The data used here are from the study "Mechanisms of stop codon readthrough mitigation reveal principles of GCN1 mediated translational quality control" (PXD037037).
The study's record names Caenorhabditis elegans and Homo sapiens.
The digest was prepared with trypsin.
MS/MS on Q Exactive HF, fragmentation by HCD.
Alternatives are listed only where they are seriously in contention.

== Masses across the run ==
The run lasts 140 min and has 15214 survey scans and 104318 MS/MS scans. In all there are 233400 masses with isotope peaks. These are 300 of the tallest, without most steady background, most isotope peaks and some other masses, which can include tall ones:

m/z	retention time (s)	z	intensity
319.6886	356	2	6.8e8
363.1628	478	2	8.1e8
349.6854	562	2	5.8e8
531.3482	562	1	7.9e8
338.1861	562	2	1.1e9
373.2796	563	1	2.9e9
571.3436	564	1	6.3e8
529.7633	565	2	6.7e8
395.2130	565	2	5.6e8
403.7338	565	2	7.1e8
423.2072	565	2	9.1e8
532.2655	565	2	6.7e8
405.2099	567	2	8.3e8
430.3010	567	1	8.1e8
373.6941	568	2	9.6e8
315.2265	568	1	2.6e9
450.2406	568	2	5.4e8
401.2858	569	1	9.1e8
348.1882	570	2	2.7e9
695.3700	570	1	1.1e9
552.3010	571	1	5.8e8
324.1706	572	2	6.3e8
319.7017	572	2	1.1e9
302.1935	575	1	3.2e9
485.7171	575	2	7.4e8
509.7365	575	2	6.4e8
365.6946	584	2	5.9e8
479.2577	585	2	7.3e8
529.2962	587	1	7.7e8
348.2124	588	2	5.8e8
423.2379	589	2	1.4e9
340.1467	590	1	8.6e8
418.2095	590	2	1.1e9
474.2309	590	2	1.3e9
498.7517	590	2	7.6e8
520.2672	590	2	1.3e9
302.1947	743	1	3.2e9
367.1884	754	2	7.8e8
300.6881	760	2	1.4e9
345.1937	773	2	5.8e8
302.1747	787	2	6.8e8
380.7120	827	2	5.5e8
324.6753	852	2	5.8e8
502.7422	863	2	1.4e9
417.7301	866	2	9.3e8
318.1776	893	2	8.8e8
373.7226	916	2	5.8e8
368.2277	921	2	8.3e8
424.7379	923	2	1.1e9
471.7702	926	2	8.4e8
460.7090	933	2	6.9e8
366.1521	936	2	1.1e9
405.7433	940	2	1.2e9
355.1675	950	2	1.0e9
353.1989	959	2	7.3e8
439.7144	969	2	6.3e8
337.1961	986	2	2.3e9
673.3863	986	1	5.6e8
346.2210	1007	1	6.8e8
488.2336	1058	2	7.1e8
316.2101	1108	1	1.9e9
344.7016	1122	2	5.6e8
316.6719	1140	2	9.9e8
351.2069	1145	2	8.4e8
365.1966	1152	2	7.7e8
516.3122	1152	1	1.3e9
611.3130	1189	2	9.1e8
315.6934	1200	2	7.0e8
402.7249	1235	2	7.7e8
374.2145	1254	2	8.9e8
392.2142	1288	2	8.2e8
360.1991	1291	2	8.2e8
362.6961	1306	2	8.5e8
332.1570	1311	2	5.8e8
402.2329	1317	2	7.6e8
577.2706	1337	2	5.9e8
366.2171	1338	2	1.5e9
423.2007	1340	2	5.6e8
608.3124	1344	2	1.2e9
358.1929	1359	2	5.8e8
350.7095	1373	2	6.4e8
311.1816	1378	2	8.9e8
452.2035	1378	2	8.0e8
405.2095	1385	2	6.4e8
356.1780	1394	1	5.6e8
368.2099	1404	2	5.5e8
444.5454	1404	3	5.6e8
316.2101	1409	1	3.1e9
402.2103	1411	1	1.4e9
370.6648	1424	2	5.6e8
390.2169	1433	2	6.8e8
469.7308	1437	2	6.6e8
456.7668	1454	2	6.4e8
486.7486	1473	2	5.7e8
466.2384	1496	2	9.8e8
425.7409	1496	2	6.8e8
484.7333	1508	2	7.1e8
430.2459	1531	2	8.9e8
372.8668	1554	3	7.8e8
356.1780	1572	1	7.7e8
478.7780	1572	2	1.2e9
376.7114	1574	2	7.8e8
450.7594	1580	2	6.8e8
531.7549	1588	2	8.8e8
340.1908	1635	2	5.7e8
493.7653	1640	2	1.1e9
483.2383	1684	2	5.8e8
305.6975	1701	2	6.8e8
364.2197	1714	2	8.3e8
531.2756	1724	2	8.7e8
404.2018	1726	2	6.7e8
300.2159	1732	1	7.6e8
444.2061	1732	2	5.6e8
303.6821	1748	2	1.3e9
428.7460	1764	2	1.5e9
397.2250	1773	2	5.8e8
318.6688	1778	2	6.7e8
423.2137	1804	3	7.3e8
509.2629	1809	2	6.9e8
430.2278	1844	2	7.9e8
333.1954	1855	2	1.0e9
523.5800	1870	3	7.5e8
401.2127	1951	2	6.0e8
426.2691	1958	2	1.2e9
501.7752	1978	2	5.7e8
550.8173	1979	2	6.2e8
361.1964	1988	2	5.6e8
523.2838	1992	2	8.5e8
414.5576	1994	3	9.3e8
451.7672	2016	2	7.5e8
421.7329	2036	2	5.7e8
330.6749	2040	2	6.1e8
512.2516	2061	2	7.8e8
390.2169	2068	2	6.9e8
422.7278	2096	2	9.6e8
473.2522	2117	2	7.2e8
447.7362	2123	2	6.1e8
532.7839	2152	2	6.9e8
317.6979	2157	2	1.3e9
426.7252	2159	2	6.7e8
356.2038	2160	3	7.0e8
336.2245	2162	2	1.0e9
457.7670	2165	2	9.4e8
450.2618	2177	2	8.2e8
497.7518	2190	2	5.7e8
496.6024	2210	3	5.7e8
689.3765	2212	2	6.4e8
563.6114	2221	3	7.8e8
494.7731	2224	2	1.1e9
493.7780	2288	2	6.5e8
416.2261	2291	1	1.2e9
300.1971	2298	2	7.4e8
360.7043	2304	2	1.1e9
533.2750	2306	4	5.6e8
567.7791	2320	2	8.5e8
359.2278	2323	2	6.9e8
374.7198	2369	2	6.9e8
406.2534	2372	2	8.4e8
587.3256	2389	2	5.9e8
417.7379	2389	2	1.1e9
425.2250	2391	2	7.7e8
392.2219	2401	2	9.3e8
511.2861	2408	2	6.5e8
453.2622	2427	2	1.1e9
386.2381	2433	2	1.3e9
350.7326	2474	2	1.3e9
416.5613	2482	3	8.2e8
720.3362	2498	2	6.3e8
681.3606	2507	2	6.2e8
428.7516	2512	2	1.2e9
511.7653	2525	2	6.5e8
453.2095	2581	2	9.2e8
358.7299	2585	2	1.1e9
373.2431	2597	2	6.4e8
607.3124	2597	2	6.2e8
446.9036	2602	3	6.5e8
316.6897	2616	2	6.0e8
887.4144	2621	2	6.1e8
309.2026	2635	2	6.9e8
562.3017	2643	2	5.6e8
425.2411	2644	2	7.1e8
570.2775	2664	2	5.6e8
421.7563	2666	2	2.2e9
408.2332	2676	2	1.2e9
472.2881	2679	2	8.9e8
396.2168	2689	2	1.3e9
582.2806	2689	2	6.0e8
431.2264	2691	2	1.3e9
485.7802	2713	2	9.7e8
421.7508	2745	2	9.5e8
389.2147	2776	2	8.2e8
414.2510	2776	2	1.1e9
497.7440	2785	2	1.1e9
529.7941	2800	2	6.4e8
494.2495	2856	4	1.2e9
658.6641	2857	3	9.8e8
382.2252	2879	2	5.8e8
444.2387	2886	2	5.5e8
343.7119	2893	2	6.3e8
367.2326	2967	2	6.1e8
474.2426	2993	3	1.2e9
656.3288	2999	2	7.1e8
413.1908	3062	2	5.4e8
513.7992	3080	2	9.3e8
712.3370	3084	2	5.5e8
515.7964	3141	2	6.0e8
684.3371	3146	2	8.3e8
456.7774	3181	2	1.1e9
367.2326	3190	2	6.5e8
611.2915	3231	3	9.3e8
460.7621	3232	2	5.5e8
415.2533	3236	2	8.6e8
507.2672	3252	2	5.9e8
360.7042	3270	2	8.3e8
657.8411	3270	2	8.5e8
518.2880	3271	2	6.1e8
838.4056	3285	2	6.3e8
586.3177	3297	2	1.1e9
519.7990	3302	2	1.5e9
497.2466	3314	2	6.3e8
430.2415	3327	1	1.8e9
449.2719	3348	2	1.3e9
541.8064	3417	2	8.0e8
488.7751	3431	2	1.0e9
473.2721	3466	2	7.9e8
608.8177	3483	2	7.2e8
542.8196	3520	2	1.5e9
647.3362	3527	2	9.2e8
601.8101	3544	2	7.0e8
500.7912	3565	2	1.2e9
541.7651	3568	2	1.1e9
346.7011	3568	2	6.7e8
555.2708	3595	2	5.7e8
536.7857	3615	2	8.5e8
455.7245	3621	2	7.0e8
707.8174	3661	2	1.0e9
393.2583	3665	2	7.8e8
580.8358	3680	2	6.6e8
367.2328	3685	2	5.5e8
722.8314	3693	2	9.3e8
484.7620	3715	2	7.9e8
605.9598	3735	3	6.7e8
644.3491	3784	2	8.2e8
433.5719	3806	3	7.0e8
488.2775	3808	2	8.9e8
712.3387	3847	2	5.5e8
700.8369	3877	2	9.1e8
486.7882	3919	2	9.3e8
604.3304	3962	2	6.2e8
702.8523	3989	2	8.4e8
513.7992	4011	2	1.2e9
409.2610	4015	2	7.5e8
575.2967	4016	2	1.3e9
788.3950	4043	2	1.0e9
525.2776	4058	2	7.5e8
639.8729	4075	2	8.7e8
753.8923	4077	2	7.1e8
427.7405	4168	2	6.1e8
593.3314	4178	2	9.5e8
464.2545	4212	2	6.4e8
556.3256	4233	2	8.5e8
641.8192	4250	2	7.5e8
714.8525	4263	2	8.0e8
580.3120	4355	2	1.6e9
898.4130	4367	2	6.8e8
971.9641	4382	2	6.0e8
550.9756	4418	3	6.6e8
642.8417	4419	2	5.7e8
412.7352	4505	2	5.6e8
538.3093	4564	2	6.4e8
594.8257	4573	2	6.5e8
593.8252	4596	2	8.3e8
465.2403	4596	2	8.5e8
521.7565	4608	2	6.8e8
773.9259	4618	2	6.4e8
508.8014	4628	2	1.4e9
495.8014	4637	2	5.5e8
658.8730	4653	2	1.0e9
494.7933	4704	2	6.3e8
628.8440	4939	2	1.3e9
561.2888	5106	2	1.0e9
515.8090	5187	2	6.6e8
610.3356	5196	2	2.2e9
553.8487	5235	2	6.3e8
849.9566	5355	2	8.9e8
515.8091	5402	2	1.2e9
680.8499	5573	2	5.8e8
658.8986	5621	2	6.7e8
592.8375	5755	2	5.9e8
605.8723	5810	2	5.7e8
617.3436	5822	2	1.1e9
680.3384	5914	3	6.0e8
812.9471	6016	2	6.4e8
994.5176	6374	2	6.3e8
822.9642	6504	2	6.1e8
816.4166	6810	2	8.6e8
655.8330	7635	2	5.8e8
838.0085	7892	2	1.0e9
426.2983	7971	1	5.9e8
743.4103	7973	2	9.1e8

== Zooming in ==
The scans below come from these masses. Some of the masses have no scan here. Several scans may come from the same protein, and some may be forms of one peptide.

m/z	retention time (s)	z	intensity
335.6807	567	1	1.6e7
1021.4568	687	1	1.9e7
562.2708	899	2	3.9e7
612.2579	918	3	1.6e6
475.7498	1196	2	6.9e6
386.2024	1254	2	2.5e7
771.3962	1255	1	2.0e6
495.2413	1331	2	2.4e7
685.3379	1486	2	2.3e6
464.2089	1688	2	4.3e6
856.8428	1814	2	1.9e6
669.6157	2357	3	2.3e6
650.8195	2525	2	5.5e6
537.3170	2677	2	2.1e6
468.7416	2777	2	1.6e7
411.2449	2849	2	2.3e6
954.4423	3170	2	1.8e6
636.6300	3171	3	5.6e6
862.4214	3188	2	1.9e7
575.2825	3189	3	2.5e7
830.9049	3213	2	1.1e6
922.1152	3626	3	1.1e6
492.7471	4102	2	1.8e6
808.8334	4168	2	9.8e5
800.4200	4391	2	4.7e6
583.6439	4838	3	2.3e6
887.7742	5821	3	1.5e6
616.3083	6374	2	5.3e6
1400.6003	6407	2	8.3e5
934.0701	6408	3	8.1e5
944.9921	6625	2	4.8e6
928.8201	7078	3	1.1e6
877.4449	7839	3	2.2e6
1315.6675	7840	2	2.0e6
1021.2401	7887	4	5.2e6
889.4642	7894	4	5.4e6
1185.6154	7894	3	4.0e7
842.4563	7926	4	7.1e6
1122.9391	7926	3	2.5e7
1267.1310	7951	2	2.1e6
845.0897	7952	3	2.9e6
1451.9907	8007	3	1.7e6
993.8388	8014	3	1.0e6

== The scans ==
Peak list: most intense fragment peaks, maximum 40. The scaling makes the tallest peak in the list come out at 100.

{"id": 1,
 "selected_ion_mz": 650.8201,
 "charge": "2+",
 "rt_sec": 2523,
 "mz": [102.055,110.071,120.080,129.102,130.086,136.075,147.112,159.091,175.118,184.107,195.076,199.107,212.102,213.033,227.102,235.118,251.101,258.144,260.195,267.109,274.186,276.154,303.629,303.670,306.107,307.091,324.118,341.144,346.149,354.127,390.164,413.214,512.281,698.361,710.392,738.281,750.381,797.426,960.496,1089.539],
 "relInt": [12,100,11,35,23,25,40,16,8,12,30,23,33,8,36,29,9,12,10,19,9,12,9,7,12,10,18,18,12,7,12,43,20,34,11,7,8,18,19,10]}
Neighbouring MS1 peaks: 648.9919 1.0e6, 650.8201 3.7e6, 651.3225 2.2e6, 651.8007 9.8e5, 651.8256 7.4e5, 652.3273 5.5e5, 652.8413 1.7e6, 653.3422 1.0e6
Peak assignments: 102.055 [imm. E], 110.071 [imm. H], 129.102 [y1-H2O], 130.086 [y1-NH3], 136.075 [imm. Y], 147.112 [y1], 159.091 [imm. W], 184.107 [a2], 195.076 [b2-NH3], 199.107 [PE-CO internal], 212.102 [b2], 227.102 [PE internal], 258.144 [y2-H2O], 267.109 [HE internal], 276.154 [y2], 324.118 [b3-NH3], 341.144 [b3], 390.164 [PEY internal], 413.214 [y3], 512.281 [y4], 698.361 [y5], 797.426 [y6], 960.496 [y7], 1089.539 [y8]
Peptide: NPEYVWVHEK (near certain, 99%)
Protein: Probable ATP-dependent RNA helicase DDX10 (DDX10, Q13206, Homo sapiens)

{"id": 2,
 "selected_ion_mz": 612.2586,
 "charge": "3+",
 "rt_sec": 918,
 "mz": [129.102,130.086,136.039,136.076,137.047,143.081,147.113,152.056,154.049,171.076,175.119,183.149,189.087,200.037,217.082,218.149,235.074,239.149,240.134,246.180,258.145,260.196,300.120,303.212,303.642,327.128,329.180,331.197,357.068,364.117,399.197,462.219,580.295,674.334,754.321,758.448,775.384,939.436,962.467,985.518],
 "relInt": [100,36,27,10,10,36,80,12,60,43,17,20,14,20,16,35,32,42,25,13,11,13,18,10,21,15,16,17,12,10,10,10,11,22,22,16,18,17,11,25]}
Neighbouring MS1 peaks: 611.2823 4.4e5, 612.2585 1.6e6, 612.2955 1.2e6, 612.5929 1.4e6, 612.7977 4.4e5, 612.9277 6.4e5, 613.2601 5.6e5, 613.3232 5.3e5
Peak assignments: 129.102 [y1-H2O], 130.086 [y1-NH3], 136.076 [imm. Y], 147.113 [y1], 171.076 [b2-CH4SO], 218.149 [y2], 235.074 [b2], 300.120 [b3-CH4SO], 329.180 [y3-H2O], 364.117 [b3], 462.219 [y4], 754.321 [y6], 939.436 [y8]
Peptide: SM[Oxidation]EAGSSTEGKYEDEAK (very likely, 90%)
Protein: Solute carrier family 23 member 2 (SLC23A2, Q9UGH3, Homo sapiens)

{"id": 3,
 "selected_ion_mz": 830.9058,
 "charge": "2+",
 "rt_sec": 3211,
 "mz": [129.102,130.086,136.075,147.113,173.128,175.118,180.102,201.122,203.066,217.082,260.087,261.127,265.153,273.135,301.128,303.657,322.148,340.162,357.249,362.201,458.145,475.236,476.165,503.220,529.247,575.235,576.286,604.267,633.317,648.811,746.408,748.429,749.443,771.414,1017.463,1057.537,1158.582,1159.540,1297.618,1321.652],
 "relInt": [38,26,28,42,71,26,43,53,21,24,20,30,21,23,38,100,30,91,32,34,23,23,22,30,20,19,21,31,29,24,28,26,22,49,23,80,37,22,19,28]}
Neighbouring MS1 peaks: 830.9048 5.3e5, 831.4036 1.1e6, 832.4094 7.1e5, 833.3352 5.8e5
Peak assignments: 129.102 [y1-H2O], 130.086 [y1-NH3], 136.075 [imm. Y], 147.113 [y1], 260.087 [GSN[Deamidated] internal], 322.148 [b3-H2O], 340.162 [b3], 357.249 [y3], 503.220 [b4], 604.267 [b5], 1057.537 [y10], 1158.582 [y11], 1321.652 [y12]
Peptide: TTHYTPLAC[Carbamidomethyl]GSN[Deamidated]PLK (toss-up, 40%); or another sequence or form (toss-up, 60%)
Protein: H/ACA ribonucleoprotein complex subunit DKC1 (DKC1, O60832, Homo sapiens), if the peptide is right

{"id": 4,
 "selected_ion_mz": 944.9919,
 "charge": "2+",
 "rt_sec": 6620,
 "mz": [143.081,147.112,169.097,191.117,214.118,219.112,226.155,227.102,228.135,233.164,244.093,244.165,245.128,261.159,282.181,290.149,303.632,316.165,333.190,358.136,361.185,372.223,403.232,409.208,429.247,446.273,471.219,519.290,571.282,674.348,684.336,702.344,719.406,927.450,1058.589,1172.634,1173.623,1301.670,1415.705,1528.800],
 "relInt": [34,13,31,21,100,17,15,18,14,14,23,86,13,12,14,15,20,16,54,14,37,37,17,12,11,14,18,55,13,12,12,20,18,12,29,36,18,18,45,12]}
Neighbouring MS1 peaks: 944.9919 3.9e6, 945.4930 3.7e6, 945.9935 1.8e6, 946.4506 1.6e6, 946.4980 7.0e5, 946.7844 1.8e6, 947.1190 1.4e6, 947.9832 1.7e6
Peak assignments: 143.081 [b2], 147.112 [y1], 169.097 [AP internal], 191.117 [AF-CO internal], 214.118 [b3], 219.112 [AF internal], 226.155 [y2-H2O], 227.102 [PE internal], 228.135 [LN internal], 233.164 [FL-CO internal], 244.093 [NE internal], 244.165 [y2], 261.159 [FL internal], 290.149 [AAF internal], 333.190 [a4], 358.136 [NEN internal], 361.185 [b4], 372.223 [y4], 403.232 [AAFL internal], 471.219 [LNEN internal], 519.290 [y5], 571.282 [b6-NH3], 719.406 [y7], 927.450 [b9-NH3], 1058.589 [y10], 1172.634 [y11], 1301.670 [y12], 1415.705 [y13], 1528.800 [y14]
Peptide: AAAFLNENLPESIFGAPK (near certain, 99%)
Protein: Splicing factor 3B subunit 3 (SF3B3, Q15393, Homo sapiens)

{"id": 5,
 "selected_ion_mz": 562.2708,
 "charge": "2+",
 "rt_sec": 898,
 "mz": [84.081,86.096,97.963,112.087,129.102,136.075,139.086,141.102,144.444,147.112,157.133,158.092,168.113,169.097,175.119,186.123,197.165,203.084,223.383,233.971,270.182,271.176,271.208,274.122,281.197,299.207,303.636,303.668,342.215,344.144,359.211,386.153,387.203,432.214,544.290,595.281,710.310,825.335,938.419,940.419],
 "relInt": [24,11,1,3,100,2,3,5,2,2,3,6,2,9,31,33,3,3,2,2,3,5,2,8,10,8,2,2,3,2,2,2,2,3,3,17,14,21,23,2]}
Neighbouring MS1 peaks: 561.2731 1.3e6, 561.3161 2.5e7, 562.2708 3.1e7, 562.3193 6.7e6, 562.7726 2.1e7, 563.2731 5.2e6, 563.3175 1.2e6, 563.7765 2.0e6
Peak assignments: 84.081 [imm. K-NH3], 86.096 [imm. L/I], 112.087 [imm. R-NH3], 136.075 [imm. Y], 158.092 [y1-NH3], 168.113 [b2-H2O], 169.097 [b2-NH3], 175.119 [y1], 186.123 [b2], 281.197 [b3-H2O], 299.207 [b3], 344.144 [LDD internal], 595.281 [y4], 710.310 [y5], 825.335 [y6], 938.419 [y7]
Peptide: GKLDDYQER (near certain, 99%)
Protein: Caprin-1 (CAPRIN1, Q14444, Homo sapiens)

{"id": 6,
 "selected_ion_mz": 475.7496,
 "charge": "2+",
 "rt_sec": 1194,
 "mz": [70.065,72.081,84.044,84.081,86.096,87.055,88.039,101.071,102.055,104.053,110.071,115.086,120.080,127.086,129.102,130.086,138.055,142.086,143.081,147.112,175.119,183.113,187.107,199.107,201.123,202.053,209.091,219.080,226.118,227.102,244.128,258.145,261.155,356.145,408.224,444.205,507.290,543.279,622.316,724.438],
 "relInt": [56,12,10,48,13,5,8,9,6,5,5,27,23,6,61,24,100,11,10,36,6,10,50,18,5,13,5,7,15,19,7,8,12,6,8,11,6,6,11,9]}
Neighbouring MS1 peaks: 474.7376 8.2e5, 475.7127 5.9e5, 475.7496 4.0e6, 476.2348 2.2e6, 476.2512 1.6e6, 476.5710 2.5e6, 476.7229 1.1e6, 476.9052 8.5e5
Peak assignments: 72.081 [imm. V], 84.081 [imm. K-NH3], 87.055 [imm. N], 88.039 [imm. D], 115.086 [a2], 120.080 [imm. F], 129.102 [y1-H2O], 130.086 [y1-NH3], 143.081 [b2], 147.112 [y1], 244.128 [y2-NH3], 261.155 [y2], 408.224 [y3], 444.205 [b4], 507.290 [y4], 543.279 [b5], 622.316 [y5]
Peptide: AAK[Carboxymethyl]DVFNK (likely, 75%); or another sequence or form (long shot, 25%)
Protein: Non-selective voltage-gated ion channel VDAC3 (VDAC3, Q9Y277, Homo sapiens), if the peptide is right

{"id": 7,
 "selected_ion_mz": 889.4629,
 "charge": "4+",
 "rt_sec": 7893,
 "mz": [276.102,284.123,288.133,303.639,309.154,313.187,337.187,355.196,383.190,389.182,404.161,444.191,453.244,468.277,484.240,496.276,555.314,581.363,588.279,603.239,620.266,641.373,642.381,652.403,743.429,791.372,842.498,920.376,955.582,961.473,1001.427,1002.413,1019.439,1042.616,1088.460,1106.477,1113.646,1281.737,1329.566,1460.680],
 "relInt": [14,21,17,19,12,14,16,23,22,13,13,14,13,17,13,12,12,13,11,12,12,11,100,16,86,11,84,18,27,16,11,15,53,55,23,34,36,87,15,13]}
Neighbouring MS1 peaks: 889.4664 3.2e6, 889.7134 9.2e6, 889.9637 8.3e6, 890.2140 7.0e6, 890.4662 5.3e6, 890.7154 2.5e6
Peak assignments: 276.102 [AGM[Oxidation] internal], 284.123 [PAD internal], 288.133 [b3-H2O], 313.187 [LAGA internal], 355.196 [PGSL internal], 383.190 [PADV internal], 389.182 [IAGM[Oxidation] internal], 468.277 [PGSLL internal], 496.276 [PADVI internal], 581.363 [PGSLLL internal], 603.239 [b6-NH3], 620.266 [b6], 641.373 [y13^2+], 642.381 [y6], 743.429 [y7], 842.498 [y8], 920.376 [b9], 955.582 [y9], 1001.427 [b10-H2O], 1002.413 [b10-NH3], 1019.439 [b10], 1042.616 [y10], 1088.460 [b11-H2O], 1106.477 [b11], 1113.646 [y11], 1281.737 [y13], 1329.566 [b14-H2O], 1460.680 [b15]
Peptide: ASFANEDGQVSPGSLLLAGAIAGM[Oxidation]PAASLVTPADVIK (very likely, 90%)
Protein: Electrogenic aspartate/glutamate antiporter SLC25A13, mitochondrial (SLC25A13, Q9UJS0, Homo sapiens)

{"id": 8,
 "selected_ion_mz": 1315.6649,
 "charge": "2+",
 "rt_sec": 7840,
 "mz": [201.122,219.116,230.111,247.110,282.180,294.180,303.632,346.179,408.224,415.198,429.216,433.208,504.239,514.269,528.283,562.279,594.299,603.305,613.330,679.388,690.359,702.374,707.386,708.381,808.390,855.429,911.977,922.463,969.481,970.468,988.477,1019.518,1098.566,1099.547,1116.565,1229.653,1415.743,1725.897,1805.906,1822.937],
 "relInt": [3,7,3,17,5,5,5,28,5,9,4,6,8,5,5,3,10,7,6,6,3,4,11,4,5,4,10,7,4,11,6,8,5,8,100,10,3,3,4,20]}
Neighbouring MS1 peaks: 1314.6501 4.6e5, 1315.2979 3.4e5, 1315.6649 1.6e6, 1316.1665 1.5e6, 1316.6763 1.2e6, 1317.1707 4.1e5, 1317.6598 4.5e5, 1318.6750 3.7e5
Peak assignments: 201.122 [SI internal], 219.116 [a2], 247.110 [b2], 282.180 [b3-CH4SO], 294.180 [PPV internal], 346.179 [b3], 408.224 [PPVN internal], 415.198 [b4-H2O], 433.208 [b4], 504.239 [y4], 528.283 [b5-H2O], 594.299 [PPVNW internal], 603.305 [y5], 613.330 [PPGYVV internal], 702.374 [y6], 707.386 [PPVNWL internal], 708.381 [y12^2+], 808.390 [b7], 911.977 [y16^2+], 922.463 [y8], 969.481 [y17^2+], 1019.518 [y9], 1098.566 [y10-H2O], 1099.547 [y19^2+], 1116.565 [y10], 1229.653 [y11], 1415.743 [y12], 1725.897 [y15], 1805.906 [y16-NH3], 1822.937 [y16]
Peptide: M[Oxidation]VVSIFDPPVNWLPPGYVVNQDK (near certain, 99%)
Protein: Endoribonuclease Dicer (DICER1, Q9UPY3, Homo sapiens)

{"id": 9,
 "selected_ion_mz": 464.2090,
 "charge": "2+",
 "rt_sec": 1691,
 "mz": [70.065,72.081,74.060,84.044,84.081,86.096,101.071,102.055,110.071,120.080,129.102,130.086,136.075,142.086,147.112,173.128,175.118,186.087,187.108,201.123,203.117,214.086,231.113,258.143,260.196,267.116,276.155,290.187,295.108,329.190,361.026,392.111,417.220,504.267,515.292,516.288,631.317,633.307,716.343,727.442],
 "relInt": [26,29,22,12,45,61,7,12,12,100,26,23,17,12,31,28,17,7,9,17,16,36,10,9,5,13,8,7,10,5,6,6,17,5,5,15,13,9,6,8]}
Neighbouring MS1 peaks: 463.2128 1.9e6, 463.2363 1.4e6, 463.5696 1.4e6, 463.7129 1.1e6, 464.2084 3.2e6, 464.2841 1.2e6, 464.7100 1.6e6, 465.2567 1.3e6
Peak assignments: 84.044 [imm. E-H2O], 84.081 [imm. K-NH3], 86.096 [imm. L/I], 102.055 [imm. E], 120.080 [imm. F], 129.102 [y1-H2O], 130.086 [y1-NH3], 147.112 [y1], 231.113 [b2-CH4SO], 258.143 [y2-H2O], 267.116 [a2], 276.155 [y2], 295.108 [b2], 392.111 [M[Oxidation]ED internal], 504.267 [y4], 633.307 [y5], 716.343 [y6-CH4SO]
Peptide: FM[Oxidation]EDIEK (near certain, 99%)
Protein: Endoribonuclease Dicer (DICER1, Q9UPY3, Homo sapiens)

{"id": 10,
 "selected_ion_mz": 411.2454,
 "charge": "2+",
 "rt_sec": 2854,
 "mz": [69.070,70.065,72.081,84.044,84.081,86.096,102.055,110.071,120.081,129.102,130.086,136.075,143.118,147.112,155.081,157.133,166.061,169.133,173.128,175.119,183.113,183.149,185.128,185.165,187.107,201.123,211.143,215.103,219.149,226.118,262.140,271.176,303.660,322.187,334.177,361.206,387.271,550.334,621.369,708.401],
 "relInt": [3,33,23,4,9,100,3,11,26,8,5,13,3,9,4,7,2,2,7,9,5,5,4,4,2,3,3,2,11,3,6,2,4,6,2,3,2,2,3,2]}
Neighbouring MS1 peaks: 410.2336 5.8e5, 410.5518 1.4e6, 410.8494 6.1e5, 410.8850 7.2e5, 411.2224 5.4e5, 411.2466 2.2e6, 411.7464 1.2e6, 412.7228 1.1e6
Peak assignments: 72.081 [imm. V], 86.096 [imm. L/I], 136.075 [imm. Y], 173.128 [a2], 175.119 [y1], 183.113 [b2-H2O], 201.123 [b2], 271.176 [y2-NH3], 334.177 [AYV internal], 387.271 [y3], 550.334 [y4], 621.369 [y5], 708.401 [y6]
Peptide: LSAYVIR (near certain, 99%)
Protein: Paraneoplastic antigen Ma1 (PNMA1, Q8ND90, Homo sapiens) (or a close relative)

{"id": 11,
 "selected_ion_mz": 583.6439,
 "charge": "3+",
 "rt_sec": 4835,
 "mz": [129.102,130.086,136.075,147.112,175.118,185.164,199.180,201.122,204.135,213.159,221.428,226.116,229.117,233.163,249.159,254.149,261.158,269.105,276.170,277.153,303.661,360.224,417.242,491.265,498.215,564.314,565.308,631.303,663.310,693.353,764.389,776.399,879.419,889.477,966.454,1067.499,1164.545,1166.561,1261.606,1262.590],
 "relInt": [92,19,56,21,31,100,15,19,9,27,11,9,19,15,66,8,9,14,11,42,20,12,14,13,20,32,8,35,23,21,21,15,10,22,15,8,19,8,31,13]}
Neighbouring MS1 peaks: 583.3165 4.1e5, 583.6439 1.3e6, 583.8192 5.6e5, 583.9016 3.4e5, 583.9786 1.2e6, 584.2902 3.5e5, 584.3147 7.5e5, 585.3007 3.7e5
Peak assignments: 175.118 [y1], 185.164 [a2], 213.159 [b2], 360.224 [b3], 417.242 [y3], 498.215 [PPTSD internal], 564.314 [y4], 631.303 [y11^2+], 693.353 [y5], 764.389 [y6], 879.419 [y7], 966.454 [y8], 1067.499 [y9], 1164.545 [y10], 1261.606 [y11]
Peptide: VLFKPPTSDAEFLER (near certain, 99%)
Protein: Paraneoplastic antigen Ma1 (PNMA1, Q8ND90, Homo sapiens)

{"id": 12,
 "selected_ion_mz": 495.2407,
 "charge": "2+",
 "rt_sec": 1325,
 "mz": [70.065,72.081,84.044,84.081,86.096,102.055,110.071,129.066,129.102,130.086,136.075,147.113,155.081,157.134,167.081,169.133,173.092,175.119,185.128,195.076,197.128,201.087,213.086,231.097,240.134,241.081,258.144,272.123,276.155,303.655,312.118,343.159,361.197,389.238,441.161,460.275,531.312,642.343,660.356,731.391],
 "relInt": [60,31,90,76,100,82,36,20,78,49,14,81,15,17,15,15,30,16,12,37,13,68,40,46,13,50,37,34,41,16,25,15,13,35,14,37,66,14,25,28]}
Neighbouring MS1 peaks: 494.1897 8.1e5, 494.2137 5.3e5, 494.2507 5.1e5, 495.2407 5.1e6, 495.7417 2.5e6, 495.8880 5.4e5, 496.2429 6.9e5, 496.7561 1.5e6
Peak assignments: 84.044 [imm. E-H2O], 84.081 [imm. K-NH3], 86.096 [imm. L/I], 102.055 [a1], 129.102 [y1-H2O], 130.086 [y1-NH3], 147.113 [y1], 157.134 [AL-CO internal], 173.092 [EA-CO internal], 185.128 [AL internal], 201.087 [EA internal], 231.097 [a2], 241.081 [b2-H2O], 258.144 [y2-H2O], 272.123 [AEA internal], 276.155 [y2], 312.118 [b3-H2O], 343.159 [AEAA internal], 389.238 [y3], 441.161 [b4-H2O], 460.275 [y4], 531.312 [y5], 642.343 [y6-H2O], 660.356 [y6], 731.391 [y7]
Peptide: EEAEAALEK (near certain, 99%)
Protein: Regulator of microtubule dynamics protein 3 (RMDN3, Q96TC7, Homo sapiens)

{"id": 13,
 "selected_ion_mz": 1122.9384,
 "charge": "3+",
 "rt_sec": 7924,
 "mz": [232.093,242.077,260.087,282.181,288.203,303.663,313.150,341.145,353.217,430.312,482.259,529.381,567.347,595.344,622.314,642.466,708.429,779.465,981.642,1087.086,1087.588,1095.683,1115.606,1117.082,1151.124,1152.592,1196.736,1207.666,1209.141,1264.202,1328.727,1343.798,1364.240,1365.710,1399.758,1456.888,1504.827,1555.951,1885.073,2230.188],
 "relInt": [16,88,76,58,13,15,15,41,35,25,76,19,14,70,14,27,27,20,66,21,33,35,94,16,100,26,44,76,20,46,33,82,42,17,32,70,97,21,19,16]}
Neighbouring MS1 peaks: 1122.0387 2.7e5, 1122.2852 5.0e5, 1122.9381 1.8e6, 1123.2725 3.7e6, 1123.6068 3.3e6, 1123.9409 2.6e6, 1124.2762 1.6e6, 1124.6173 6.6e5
Peak assignments: 232.093 [a3], 242.077 [b3-H2O], 260.087 [b3], 282.181 [PLA internal], 288.203 [y2], 313.150 [TNP internal], 341.145 [b4-H2O], 353.217 [PLAA internal], 430.312 [y3], 482.259 [PLAAE internal], 529.381 [y4], 595.344 [PLAAEI internal], 622.314 [b7-H2O], 642.466 [y5], 981.642 [y8], 1087.086 [y20^2+], 1087.588 [y20^2+ iso1], 1095.683 [y9], 1115.606 [y21^2+], 1151.124 [y22^2+], 1196.736 [y10], 1207.666 [y23^2+], 1264.202 [y24^2+], 1328.727 [y25^2+], 1343.798 [y11], 1364.240 [y26^2+], 1399.758 [y27^2+], 1456.888 [y12], 1504.827 [y29^2+], 1555.951 [y13], 1885.073 [y17], 2230.188 [y21]
Peptide: DGSVPLAAEILAGGC[Carbamidomethyl]AGGSQVIFTNPLEIVK[Methyl]IR (very likely, 90%)
Protein: Electrogenic aspartate/glutamate antiporter SLC25A13, mitochondrial (SLC25A13, Q9UJS0, Homo sapiens)

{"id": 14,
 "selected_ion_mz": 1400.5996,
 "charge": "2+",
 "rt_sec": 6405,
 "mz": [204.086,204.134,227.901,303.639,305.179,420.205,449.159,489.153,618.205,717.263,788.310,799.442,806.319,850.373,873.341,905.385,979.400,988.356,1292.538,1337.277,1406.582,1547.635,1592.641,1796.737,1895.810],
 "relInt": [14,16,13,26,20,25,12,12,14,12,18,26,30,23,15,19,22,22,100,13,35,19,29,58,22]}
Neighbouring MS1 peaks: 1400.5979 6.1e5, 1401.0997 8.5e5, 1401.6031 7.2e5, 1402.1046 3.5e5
Peak assignments: 204.134 [y2], 305.179 [y3], 420.205 [y4], 788.310 [b7-H2O], 806.319 [b7], 850.373 [y8], 905.385 [b8], 979.400 [y9], 1292.538 [y12], 1406.582 [y13], 1592.641 [y14], 1796.737 [y16], 1895.810 [y17]
Peptide: AVEEDDFVVGFWNPSEENC[Carbamidomethyl]GVDTGK (very likely, 90%)
Protein: Endoribonuclease Dicer (DICER1, Q9UPY3, Homo sapiens)

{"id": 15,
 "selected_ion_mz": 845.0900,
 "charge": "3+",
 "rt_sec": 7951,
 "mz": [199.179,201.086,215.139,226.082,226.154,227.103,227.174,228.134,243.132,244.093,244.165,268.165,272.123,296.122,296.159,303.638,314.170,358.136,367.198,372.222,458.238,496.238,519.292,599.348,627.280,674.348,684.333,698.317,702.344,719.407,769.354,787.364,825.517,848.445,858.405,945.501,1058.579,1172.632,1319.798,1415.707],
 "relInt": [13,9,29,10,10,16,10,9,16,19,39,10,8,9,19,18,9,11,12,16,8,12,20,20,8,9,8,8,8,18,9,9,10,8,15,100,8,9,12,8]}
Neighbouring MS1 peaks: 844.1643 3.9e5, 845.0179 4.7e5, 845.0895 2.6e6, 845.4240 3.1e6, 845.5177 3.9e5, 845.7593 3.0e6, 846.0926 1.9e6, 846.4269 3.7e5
Relative to scan 4, this peptide measures about 644.28 Da heavier. The peaks in common include scan 4's y2, y4, y5, y7, y10, y11 and y13. Moved by the same mass: that scan's b2 to 787.364 (b8 here), b3 to 858.405 (b9 here).
Peak assignments: 201.086 [AE internal], 215.139 [a2], 226.082 [NE-H2O internal], 226.154 [y2-H2O], 227.103 [PE internal], 228.134 [LN internal], 243.132 [b2], 244.093 [NE internal], 244.165 [y2], 272.123 [AAE internal], 296.159 [b3-H2O], 314.170 [b3], 358.136 [NEN internal], 367.198 [b4-H2O], 372.222 [y4], 496.238 [b5-H2O], 519.292 [y5], 627.280 [b6-H2O], 698.317 [b7-H2O], 719.407 [y7], 769.354 [b8-H2O], 787.364 [b8], 848.445 [y8], 858.405 [b9], 945.501 [y9], 1058.579 [y10], 1172.632 [y11], 1415.707 [y13]
Peptide: ELAAEMAAAFLNENLPESIFGAPK (near certain, 99%)
Protein: Splicing factor 3B subunit 3 (SF3B3, Q15393, Homo sapiens)

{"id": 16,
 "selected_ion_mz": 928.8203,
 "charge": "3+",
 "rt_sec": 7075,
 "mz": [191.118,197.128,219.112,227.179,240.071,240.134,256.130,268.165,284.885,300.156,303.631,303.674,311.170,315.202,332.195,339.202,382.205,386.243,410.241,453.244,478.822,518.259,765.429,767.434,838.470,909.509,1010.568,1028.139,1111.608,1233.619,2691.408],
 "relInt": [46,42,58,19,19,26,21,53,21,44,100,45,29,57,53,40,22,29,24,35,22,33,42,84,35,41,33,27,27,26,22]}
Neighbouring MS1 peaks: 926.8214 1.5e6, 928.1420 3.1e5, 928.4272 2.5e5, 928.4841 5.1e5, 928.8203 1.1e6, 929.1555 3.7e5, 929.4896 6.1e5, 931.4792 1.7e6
Peak assignments: no ion series assigned
Peptide: not identified

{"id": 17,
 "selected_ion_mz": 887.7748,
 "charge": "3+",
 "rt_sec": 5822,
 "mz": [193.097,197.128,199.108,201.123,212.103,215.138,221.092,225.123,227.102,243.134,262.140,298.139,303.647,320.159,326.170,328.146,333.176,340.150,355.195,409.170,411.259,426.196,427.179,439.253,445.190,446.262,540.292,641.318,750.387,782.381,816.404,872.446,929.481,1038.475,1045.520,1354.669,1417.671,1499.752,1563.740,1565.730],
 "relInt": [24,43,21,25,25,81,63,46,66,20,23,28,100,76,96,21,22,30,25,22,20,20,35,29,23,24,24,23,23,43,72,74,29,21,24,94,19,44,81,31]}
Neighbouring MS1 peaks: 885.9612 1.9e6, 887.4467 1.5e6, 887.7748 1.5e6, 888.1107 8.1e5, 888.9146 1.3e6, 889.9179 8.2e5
Peak assignments: no ion series assigned
Peptide: no confident match

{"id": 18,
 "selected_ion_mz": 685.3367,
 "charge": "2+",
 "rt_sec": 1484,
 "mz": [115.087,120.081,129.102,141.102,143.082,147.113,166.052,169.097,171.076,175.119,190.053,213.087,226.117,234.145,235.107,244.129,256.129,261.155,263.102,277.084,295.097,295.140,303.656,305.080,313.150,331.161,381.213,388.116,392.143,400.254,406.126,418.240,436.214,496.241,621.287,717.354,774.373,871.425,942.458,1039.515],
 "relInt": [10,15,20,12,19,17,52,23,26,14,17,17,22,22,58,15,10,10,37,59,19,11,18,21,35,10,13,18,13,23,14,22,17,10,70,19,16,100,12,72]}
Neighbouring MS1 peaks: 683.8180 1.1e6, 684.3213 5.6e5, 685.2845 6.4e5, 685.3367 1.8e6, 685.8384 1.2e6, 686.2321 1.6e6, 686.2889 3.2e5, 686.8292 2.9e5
Peak assignments: 115.087 [a2], 143.082 [b2], 175.119 [y1], 226.117 [b3-H2O], 244.129 [b3], 256.129 [SPA internal], 313.150 [b4-H2O], 331.161 [b4], 418.240 [y4], 436.214 [y9^2+], 717.354 [y7], 774.373 [y8], 871.425 [y9], 942.458 [y10], 1039.515 [y11]
Peptide: AATSPAPGPSDATAR (near certain, 99%)
Protein: Zinc finger CCCH domain-containing protein 3 (ZC3H3, Q8IXZ2, Homo sapiens)

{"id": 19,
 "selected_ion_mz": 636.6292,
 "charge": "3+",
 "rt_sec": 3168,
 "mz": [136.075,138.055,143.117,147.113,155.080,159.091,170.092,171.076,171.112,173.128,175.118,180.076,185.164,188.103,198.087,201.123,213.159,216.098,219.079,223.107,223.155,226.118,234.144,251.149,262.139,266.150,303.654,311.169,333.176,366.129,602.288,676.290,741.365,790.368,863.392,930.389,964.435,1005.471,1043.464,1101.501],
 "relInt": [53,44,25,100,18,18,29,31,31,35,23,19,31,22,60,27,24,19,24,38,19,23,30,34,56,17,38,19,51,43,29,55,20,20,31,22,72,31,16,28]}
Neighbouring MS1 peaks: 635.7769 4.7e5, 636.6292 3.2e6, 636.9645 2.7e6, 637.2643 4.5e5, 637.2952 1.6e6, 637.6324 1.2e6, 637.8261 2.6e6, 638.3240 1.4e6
Peak assignments: 136.075 [imm. Y], 147.113 [y1], 173.128 [SI-CO internal], 188.103 [a2], 198.087 [b2-H2O], 201.123 [SI internal], 216.098 [b2], 223.155 [LH-CO internal], 251.149 [LH internal], 262.139 [y2], 311.169 [b3-H2O], 333.176 [y3], 366.129 [SYD internal], 676.290 [b6-H2O], 863.392 [y7], 964.435 [y8], 1101.501 [y9]
Peptide: QSISYDLHTEQC[Carbamidomethyl]IADK (near certain, 99%)
Protein: Endoribonuclease Dicer (DICER1, Q9UPY3, Homo sapiens)

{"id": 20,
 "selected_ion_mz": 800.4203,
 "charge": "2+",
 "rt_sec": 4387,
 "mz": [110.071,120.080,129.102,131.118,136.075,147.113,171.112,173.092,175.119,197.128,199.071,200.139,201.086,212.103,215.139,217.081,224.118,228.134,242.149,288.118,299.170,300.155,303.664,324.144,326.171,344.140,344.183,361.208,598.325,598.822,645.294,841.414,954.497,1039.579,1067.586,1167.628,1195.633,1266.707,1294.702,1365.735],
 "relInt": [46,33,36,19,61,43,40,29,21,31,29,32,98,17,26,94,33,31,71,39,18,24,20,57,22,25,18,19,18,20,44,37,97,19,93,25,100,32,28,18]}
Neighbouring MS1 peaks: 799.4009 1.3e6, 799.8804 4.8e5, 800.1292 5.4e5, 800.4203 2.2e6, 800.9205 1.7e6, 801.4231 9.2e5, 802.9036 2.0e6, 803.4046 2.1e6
Peak assignments: 217.081 [y2-H2O], 288.118 [y3-H2O], 299.170 [QVA internal], 300.155 [VAE internal], 598.325 [b12^2+], 598.822 [b12^2+ iso1], 645.294 [b7], 841.414 [b9], 954.497 [b10], 1039.579 [a11], 1067.586 [b11], 1195.633 [b12], 1266.707 [a13], 1294.702 [b13], 1365.735 [b14]
Peptide: ASGDSARPVLLQVAES (very likely, 90%)
Protein: Electrogenic aspartate/glutamate antiporter SLC25A13, mitochondrial (SLC25A13, Q9UJS0, Homo sapiens)

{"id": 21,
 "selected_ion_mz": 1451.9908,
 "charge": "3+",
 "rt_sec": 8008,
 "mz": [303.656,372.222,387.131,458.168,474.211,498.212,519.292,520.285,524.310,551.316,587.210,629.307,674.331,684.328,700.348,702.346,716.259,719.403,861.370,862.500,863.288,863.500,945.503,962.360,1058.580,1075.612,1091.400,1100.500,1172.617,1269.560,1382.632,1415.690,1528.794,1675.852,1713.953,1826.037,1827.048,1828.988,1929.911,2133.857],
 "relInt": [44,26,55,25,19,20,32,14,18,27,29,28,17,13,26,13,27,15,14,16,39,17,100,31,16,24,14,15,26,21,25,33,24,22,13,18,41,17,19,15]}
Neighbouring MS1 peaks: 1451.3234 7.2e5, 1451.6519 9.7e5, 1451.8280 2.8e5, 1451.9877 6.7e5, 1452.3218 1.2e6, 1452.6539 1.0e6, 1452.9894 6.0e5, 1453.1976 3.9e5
Peak assignments: 372.222 [y4], 387.131 [b3-NH3], 458.168 [b4-NH3], 519.292 [y5], 587.210 [b5-NH3], 716.259 [b6-NH3], 719.403 [y7], 945.503 [y9], 1058.580 [y10], 1172.617 [y11], 1415.690 [y13], 1528.794 [y14], 1675.852 [y15], 2133.857 [b19]
Peptide: QQM[Oxidation]AEEMVEAAGEDERELAAEMAAAFLNENLPESIFGAPK as its M+1 isotope (toss-up, 60%); or another sequence or form (toss-up, 40%)
Protein: Splicing factor 3B subunit 3 (SF3B3, Q15393, Homo sapiens), if the peptide is right

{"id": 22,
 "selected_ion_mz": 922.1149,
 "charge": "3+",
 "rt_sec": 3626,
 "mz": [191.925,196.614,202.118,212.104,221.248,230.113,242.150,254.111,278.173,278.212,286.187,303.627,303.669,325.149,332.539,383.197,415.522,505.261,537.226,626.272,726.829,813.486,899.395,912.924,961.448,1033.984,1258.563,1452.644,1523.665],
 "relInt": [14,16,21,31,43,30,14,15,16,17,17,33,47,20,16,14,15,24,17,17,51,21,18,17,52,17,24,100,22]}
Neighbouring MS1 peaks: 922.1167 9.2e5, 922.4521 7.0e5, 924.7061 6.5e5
Peak assignments: 202.118 [a2], 212.104 [b2-H2O], 230.113 [b2], 242.150 [AAV internal], 505.261 [y5], 626.272 [b7-NH3], 726.829 [y15^2+], 961.448 [y11], 1258.563 [y13], 1452.644 [y15], 1523.665 [y16]
Peptide: QTPSSAALTAAAVAAPPHC[Carbamidomethyl]PGGSASPSSSK as its M+1 isotope (toss-up, 60%); or another sequence or form (toss-up, 40%)
Protein: Zinc finger CCCH domain-containing protein 3 (ZC3H3, Q8IXZ2, Homo sapiens), if the peptide is right

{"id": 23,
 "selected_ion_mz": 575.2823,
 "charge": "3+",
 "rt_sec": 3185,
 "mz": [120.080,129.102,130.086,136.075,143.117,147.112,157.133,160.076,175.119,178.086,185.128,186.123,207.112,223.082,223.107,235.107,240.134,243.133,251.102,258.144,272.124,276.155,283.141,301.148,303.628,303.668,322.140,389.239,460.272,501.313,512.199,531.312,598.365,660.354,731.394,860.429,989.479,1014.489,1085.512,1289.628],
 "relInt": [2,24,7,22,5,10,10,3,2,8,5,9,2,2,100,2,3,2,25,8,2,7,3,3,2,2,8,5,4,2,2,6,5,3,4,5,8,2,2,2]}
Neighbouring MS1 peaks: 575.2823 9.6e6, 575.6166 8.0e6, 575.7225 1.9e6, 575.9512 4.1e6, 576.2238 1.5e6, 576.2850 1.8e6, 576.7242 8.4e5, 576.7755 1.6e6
Compared with scan 12, this peptide measures about 734.36 Da heavier. The peaks in common include that scan's y1, y2, y3, y4, y5, y6 and y7.
Peak assignments: 129.102 [y1-H2O], 130.086 [y1-NH3], 136.075 [imm. Y], 147.112 [y1], 157.133 [AL-CO internal], 185.128 [AL internal], 186.123 [GK internal], 207.112 [YA-CO internal], 223.107 [a2], 235.107 [YA internal], 243.133 [LE internal], 251.102 [b2], 258.144 [y2-H2O], 272.124 [AEA internal], 276.155 [y2], 301.148 [DGK internal], 322.140 [b3], 389.239 [y3], 460.272 [y4], 531.312 [y5], 660.354 [y6], 731.394 [y7], 860.429 [y8], 989.479 [y9], 1289.628 [y12]
Peptide: SYALDGKEEAEAALEK (near certain, 99%)
Protein: Regulator of microtubule dynamics protein 3 (RMDN3, Q96TC7, Homo sapiens)

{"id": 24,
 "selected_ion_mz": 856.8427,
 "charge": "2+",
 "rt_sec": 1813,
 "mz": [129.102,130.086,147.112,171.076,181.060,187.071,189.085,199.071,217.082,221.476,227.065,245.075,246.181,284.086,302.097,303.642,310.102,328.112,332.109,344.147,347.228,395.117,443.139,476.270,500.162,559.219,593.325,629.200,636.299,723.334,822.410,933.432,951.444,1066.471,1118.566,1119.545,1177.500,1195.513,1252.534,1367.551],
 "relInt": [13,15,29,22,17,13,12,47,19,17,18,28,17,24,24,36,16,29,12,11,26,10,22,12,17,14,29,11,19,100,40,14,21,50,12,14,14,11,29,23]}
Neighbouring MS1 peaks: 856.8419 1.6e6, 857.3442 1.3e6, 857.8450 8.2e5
Peak assignments: 129.102 [y1-H2O], 130.086 [y1-NH3], 147.112 [y1], 187.071 [GE internal], 189.085 [a2], 199.071 [b2-H2O], 217.082 [b2], 227.065 [ED-H2O internal], 245.075 [ED internal], 246.181 [y2], 284.086 [EDG-H2O internal], 302.097 [EDG internal], 328.112 [b3-H2O], 332.109 [SED internal], 344.147 [DEV internal], 347.228 [y3], 443.139 [b4-H2O], 476.270 [y4], 500.162 [b5-H2O], 629.200 [b6-H2O], 636.299 [y5], 723.334 [y6], 933.432 [y8-H2O], 951.444 [y8], 1066.471 [y9], 1177.500 [y10-H2O], 1195.513 [y10], 1252.534 [y11], 1367.551 [y12]
Peptide: ESEDGEDEVSC[Carbamidomethyl]ETVK (near certain, 99%)
Protein: Regulator of microtubule dynamics protein 3 (RMDN3, Q96TC7, Homo sapiens)

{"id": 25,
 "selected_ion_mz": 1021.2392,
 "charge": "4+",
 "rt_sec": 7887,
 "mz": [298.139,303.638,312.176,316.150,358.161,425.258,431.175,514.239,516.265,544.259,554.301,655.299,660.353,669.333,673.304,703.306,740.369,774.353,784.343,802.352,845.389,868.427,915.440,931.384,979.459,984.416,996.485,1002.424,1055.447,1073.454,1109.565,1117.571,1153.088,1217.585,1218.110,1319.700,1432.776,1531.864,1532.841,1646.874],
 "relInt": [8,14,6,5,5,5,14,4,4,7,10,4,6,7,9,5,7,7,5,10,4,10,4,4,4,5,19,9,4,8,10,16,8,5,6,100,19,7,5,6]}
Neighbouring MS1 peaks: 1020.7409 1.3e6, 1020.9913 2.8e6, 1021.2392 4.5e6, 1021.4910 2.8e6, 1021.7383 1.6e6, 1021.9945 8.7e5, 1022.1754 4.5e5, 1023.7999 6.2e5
Peak assignments: 298.139 [b3-H2O], 312.176 [y2], 316.150 [b3], 358.161 [DLE internal], 425.258 [y3], 431.175 [b4], 516.265 [a5], 544.259 [b5], 554.301 [y4], 655.299 [b6-H2O], 660.353 [y11^2+], 669.333 [y5], 673.304 [b6], 740.369 [y6], 774.353 [a7], 784.343 [b7-H2O], 802.352 [b7], 868.427 [y7], 931.384 [b8], 979.459 [y8-NH3], 984.416 [b9-H2O], 996.485 [y8], 1002.424 [b9], 1055.447 [b10-H2O], 1073.454 [b10], 1109.565 [y9], 1117.571 [y21^2+], 1153.088 [y22^2+], 1319.700 [y11], 1432.776 [y12], 1531.864 [y13], 1646.874 [y14]
Peptide: DSLDLEEEAASGASSALEAGGSSGLEDVLPLLQQADELHR as its M+2 isotope (near certain, 99%)
Protein: Regulator of microtubule dynamics protein 3 (RMDN3, Q96TC7, Homo sapiens)

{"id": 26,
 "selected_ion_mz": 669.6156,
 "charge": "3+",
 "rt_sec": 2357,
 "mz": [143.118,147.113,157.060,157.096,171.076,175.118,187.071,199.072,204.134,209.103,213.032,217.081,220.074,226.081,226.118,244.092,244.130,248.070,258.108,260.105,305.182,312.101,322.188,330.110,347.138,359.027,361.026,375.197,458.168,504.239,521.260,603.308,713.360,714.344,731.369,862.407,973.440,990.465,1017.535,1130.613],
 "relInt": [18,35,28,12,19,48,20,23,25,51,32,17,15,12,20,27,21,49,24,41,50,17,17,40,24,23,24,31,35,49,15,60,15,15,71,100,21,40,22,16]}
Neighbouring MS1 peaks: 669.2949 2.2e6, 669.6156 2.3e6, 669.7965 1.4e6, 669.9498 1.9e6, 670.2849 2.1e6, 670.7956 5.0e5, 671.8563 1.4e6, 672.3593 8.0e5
Peak assignments: 147.113 [y1], 204.134 [y2], 220.074 [a2], 248.070 [b2], 305.182 [y3], 521.260 [y5]
Peptide: SC[Carbamidomethyl]SGVEFSTSGH[Oxidation]AYTDTGK (long shot, 30%); or another sequence or form (likely, 70%)
Protein: Non-selective voltage-gated ion channel VDAC3 (VDAC3, Q9Y277, Homo sapiens), if the peptide is right

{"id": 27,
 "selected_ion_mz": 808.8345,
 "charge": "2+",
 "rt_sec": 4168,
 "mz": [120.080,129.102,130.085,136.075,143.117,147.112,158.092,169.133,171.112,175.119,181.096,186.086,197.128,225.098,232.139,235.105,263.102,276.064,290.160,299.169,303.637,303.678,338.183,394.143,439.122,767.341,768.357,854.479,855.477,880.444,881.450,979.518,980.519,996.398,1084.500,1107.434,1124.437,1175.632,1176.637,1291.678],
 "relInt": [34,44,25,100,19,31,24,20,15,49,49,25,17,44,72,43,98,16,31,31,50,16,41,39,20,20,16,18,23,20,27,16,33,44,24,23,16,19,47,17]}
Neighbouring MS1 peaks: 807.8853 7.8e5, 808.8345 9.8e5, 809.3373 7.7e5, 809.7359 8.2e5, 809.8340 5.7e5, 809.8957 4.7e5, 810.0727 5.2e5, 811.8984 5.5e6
Peak assignments: 120.080 [imm. F], 158.092 [y1-NH3], 175.119 [y1], 232.139 [y2], 235.105 [a2], 263.102 [b2], 394.143 [b3], 996.398 [y10], 1107.434 [y11-NH3]
Peptide: DFMVQGGDFSEGN[Deamidated]GR (very likely, 90%)
Protein: Peptidyl-prolyl cis-trans isomerase G (PPIG, Q13427, Homo sapiens)

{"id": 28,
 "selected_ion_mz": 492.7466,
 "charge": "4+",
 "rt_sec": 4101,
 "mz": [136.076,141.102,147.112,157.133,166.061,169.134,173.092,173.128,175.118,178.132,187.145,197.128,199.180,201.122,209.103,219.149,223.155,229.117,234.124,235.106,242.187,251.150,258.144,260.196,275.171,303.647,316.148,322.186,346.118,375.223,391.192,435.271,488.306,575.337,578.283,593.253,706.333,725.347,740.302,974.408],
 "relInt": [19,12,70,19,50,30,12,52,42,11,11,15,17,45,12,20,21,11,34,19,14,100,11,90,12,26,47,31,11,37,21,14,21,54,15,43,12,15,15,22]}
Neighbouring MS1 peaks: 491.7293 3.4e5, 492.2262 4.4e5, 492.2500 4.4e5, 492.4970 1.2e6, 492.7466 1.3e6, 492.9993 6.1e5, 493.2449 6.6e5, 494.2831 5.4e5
Peak assignments: 147.112 [y1], 223.155 [a2], 242.187 [y2-H2O], 251.150 [b2], 260.196 [y2], 316.148 [SLD internal], 322.186 [b3], 375.223 [y3], 435.271 [b4], 488.306 [y4], 575.337 [y5], 706.333 [b6-H2O]
Peptide: IHALC[Carbamidomethyl]EEHFSPASLDLK as its M+1 isotope (near certain, 99%)
Protein: Endoribonuclease Dicer (DICER1, Q9UPY3, Homo sapiens)

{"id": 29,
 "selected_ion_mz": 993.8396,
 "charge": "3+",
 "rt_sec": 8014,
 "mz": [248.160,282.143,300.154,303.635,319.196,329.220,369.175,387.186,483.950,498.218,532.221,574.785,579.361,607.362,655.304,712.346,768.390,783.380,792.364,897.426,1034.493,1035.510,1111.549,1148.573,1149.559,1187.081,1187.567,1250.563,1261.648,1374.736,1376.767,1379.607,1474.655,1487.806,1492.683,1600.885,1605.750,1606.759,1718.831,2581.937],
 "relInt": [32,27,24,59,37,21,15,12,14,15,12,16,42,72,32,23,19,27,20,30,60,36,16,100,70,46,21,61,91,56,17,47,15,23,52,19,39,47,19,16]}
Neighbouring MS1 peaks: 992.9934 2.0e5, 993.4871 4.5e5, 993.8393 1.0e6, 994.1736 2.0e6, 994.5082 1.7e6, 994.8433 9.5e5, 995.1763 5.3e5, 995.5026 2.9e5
Peak assignments: no ion series assigned
Peptide: not identified

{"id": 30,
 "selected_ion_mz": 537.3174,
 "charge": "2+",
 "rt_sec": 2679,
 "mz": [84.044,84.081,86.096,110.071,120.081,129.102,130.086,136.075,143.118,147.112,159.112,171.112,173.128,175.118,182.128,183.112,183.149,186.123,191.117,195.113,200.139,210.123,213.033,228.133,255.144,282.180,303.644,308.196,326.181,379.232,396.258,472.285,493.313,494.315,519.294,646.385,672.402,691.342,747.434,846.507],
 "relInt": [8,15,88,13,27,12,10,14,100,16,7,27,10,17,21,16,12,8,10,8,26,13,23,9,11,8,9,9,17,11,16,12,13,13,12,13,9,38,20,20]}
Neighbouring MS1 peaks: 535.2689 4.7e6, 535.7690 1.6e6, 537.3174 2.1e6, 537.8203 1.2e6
Peak assignments: 84.044 [imm. Q-NH3], 86.096 [imm. L/I], 175.118 [y1], 200.139 [a2], 210.123 [b2-H2O], 228.133 [b2], 646.385 [y6], 747.434 [y7], 846.507 [y8]
Peptide: QVVTGTVLTR (very likely, 90%)
Protein: Protein ELYS (AHCTF1, Q8WYP5, Homo sapiens)

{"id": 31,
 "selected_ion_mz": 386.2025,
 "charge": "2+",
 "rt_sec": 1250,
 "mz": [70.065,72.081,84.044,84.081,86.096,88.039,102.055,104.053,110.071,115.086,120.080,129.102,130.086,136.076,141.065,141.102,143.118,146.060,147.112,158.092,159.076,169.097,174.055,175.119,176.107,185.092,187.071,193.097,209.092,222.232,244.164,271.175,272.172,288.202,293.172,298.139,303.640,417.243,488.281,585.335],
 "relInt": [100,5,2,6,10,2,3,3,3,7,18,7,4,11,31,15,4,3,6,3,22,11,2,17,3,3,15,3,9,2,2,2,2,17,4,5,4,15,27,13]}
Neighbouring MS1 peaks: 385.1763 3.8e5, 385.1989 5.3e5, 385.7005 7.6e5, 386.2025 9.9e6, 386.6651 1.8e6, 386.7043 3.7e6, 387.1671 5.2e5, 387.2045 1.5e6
Peak assignments: 70.065 [imm. P], 84.044 [imm. E-H2O], 86.096 [imm. L/I], 88.039 [imm. D], 102.055 [imm. E], 141.102 [PA-CO internal], 158.092 [y1-NH3], 159.076 [a2], 169.097 [PA internal], 175.119 [y1], 187.071 [b2], 271.175 [y2-NH3], 288.202 [y2], 293.172 [y5^2+], 298.139 [PAE internal], 417.243 [y3], 488.281 [y4], 585.335 [y5]
Peptide: ADPAELR (very likely, 95%)
Protein: Electrogenic aspartate/glutamate antiporter SLC25A13, mitochondrial (SLC25A13, Q9UJS0, Homo sapiens)

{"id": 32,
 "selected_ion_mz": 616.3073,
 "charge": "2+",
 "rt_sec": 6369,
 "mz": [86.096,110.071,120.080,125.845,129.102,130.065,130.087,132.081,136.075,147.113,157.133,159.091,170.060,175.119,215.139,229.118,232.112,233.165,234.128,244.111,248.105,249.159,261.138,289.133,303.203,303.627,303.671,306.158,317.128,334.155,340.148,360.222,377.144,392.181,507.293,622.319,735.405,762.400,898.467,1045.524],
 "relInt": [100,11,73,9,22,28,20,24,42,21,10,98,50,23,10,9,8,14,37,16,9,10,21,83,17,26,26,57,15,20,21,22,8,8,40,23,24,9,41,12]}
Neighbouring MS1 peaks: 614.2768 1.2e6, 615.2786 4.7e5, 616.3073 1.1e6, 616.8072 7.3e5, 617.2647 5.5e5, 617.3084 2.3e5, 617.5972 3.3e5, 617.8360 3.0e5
Peak assignments: 86.096 [imm. L/I], 120.080 [imm. F], 129.102 [y1-H2O], 130.087 [y1-NH3], 136.075 [imm. Y], 147.113 [y1], 159.091 [imm. W], 229.118 [ID internal], 303.203 [y3], 306.158 [a2], 334.155 [b2], 360.222 [y4], 377.144 [DFGG internal], 392.181 [YID internal], 507.293 [y5], 622.319 [y6], 735.405 [y7], 898.467 [y8]
Peptide: WFYIDFGGVK (near certain, 99%)
Protein: Electrogenic aspartate/glutamate antiporter SLC25A13, mitochondrial (SLC25A13, Q9UJS0, Homo sapiens)

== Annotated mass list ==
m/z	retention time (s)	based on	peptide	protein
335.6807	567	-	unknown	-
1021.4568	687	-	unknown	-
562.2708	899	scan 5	GKLDDYQER	CAPRIN1
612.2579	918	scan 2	SM[Oxidation]EAGSSTEGKYEDEAK	SLC23A2
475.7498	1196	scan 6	AAK[Carboxymethyl]DVFNK (uncertain)	VDAC3, if the peptide is right
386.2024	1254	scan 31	ADPAELR	SLC25A13
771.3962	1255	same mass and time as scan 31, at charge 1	ADPAELR	SLC25A13
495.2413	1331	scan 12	EEAEAALEK	RMDN3
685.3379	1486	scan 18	AATSPAPGPSDATAR	ZC3H3
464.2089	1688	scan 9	FM[Oxidation]EDIEK	DICER1
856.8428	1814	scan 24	ESEDGEDEVSC[Carbamidomethyl]ETVK	RMDN3
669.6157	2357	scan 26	SC[Carbamidomethyl]SGVEFSTSGH[Oxidation]AYTDTGK (only a guess)	VDAC3, if the peptide is right
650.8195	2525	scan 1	NPEYVWVHEK	DDX10
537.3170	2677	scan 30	QVVTGTVLTR	AHCTF1
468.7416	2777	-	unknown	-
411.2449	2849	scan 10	LSAYVIR	PNMA1 (or a close relative)
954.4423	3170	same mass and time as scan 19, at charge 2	QSISYDLHTEQC[Carbamidomethyl]IADK	DICER1
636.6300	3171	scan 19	QSISYDLHTEQC[Carbamidomethyl]IADK	DICER1
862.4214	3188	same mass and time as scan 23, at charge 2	SYALDGKEEAEAALEK	RMDN3
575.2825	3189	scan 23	SYALDGKEEAEAALEK	RMDN3
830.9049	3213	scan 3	TTHYTPLAC[Carbamidomethyl]GSN[Deamidated]PLK (only a guess)	DKC1, if the peptide is right
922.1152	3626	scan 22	QTPSSAALTAAAVAAPPHC[Carbamidomethyl]PGGSASPSSSK as its M+1 isotope (uncertain)	ZC3H3, if the peptide is right
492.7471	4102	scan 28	IHALC[Carbamidomethyl]EEHFSPASLDLK as its M+1 isotope	DICER1
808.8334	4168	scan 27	DFMVQGGDFSEGN[Deamidated]GR	PPIG
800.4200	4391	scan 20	ASGDSARPVLLQVAES	SLC25A13
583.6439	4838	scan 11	VLFKPPTSDAEFLER	PNMA1
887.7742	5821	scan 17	unknown	-
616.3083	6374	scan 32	WFYIDFGGVK	SLC25A13
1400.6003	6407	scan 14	AVEEDDFVVGFWNPSEENC[Carbamidomethyl]GVDTGK	DICER1
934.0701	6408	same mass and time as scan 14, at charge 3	AVEEDDFVVGFWNPSEENC[Carbamidomethyl]GVDTGK	DICER1
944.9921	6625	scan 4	AAAFLNENLPESIFGAPK	SF3B3
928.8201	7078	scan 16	unknown	-
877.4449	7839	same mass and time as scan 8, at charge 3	M[Oxidation]VVSIFDPPVNWLPPGYVVNQDK	DICER1
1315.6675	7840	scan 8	M[Oxidation]VVSIFDPPVNWLPPGYVVNQDK	DICER1
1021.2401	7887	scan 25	DSLDLEEEAASGASSALEAGGSSGLEDVLPLLQQADELHR as its M+2 isotope	RMDN3
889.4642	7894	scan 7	ASFANEDGQVSPGSLLLAGAIAGM[Oxidation]PAASLVTPADVIK	SLC25A13
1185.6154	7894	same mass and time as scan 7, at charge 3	ASFANEDGQVSPGSLLLAGAIAGM[Oxidation]PAASLVTPADVIK	SLC25A13
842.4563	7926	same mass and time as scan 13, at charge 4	DGSVPLAAEILAGGC[Carbamidomethyl]AGGSQVIFTNPLEIVK[Methyl]IR	SLC25A13
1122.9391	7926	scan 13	DGSVPLAAEILAGGC[Carbamidomethyl]AGGSQVIFTNPLEIVK[Methyl]IR	SLC25A13
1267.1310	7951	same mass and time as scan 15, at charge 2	ELAAEMAAAFLNENLPESIFGAPK	SF3B3
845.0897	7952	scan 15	ELAAEMAAAFLNENLPESIFGAPK	SF3B3
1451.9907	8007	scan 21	QQM[Oxidation]AEEMVEAAGEDERELAAEMAAAFLNENLPESIFGAPK as its M+1 isotope (uncertain)	SF3B3, if the peptide is right
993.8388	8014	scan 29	unknown	-

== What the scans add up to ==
- Scans 4 and 15: 2 peptides of Splicing factor 3B subunit 3 (SF3B3, Q15393, Homo sapiens). These scans cover residues 833-856 of its 1217 residues. Scan 21 may belong here too.
- Scans 7, 13, 20, 31 and 32: 5 peptides of Electrogenic aspartate/glutamate antiporter SLC25A13, mitochondrial (SLC25A13, Q9UJS0, Homo sapiens). These scans cover residues 12-18, 313-328, 423-455, 509-545 and 606-615 of its 675 residues.
- Scans 8, 9, 14, 19 and 28: 5 peptides of Endoribonuclease Dicer (DICER1, Q9UPY3, Homo sapiens). These scans cover residues 355-371, 896-902, 1369-1391 and 1517-1557 of its 1922 residues.
- Scans 10 and 11: 2 peptides of Paraneoplastic antigen Ma1 (PNMA1, Q8ND90, Homo sapiens). These scans cover residues 90-104 and 261-267 of its 353 residues. 1 of the peptides could also come from a close relative.
- Scans 12, 23, 24 and 25: 4 peptides of Regulator of microtubule dynamics protein 3 (RMDN3, Q96TC7, Homo sapiens). These scans cover residues 192-206, 211-250 and 299-314 of its 470 residues.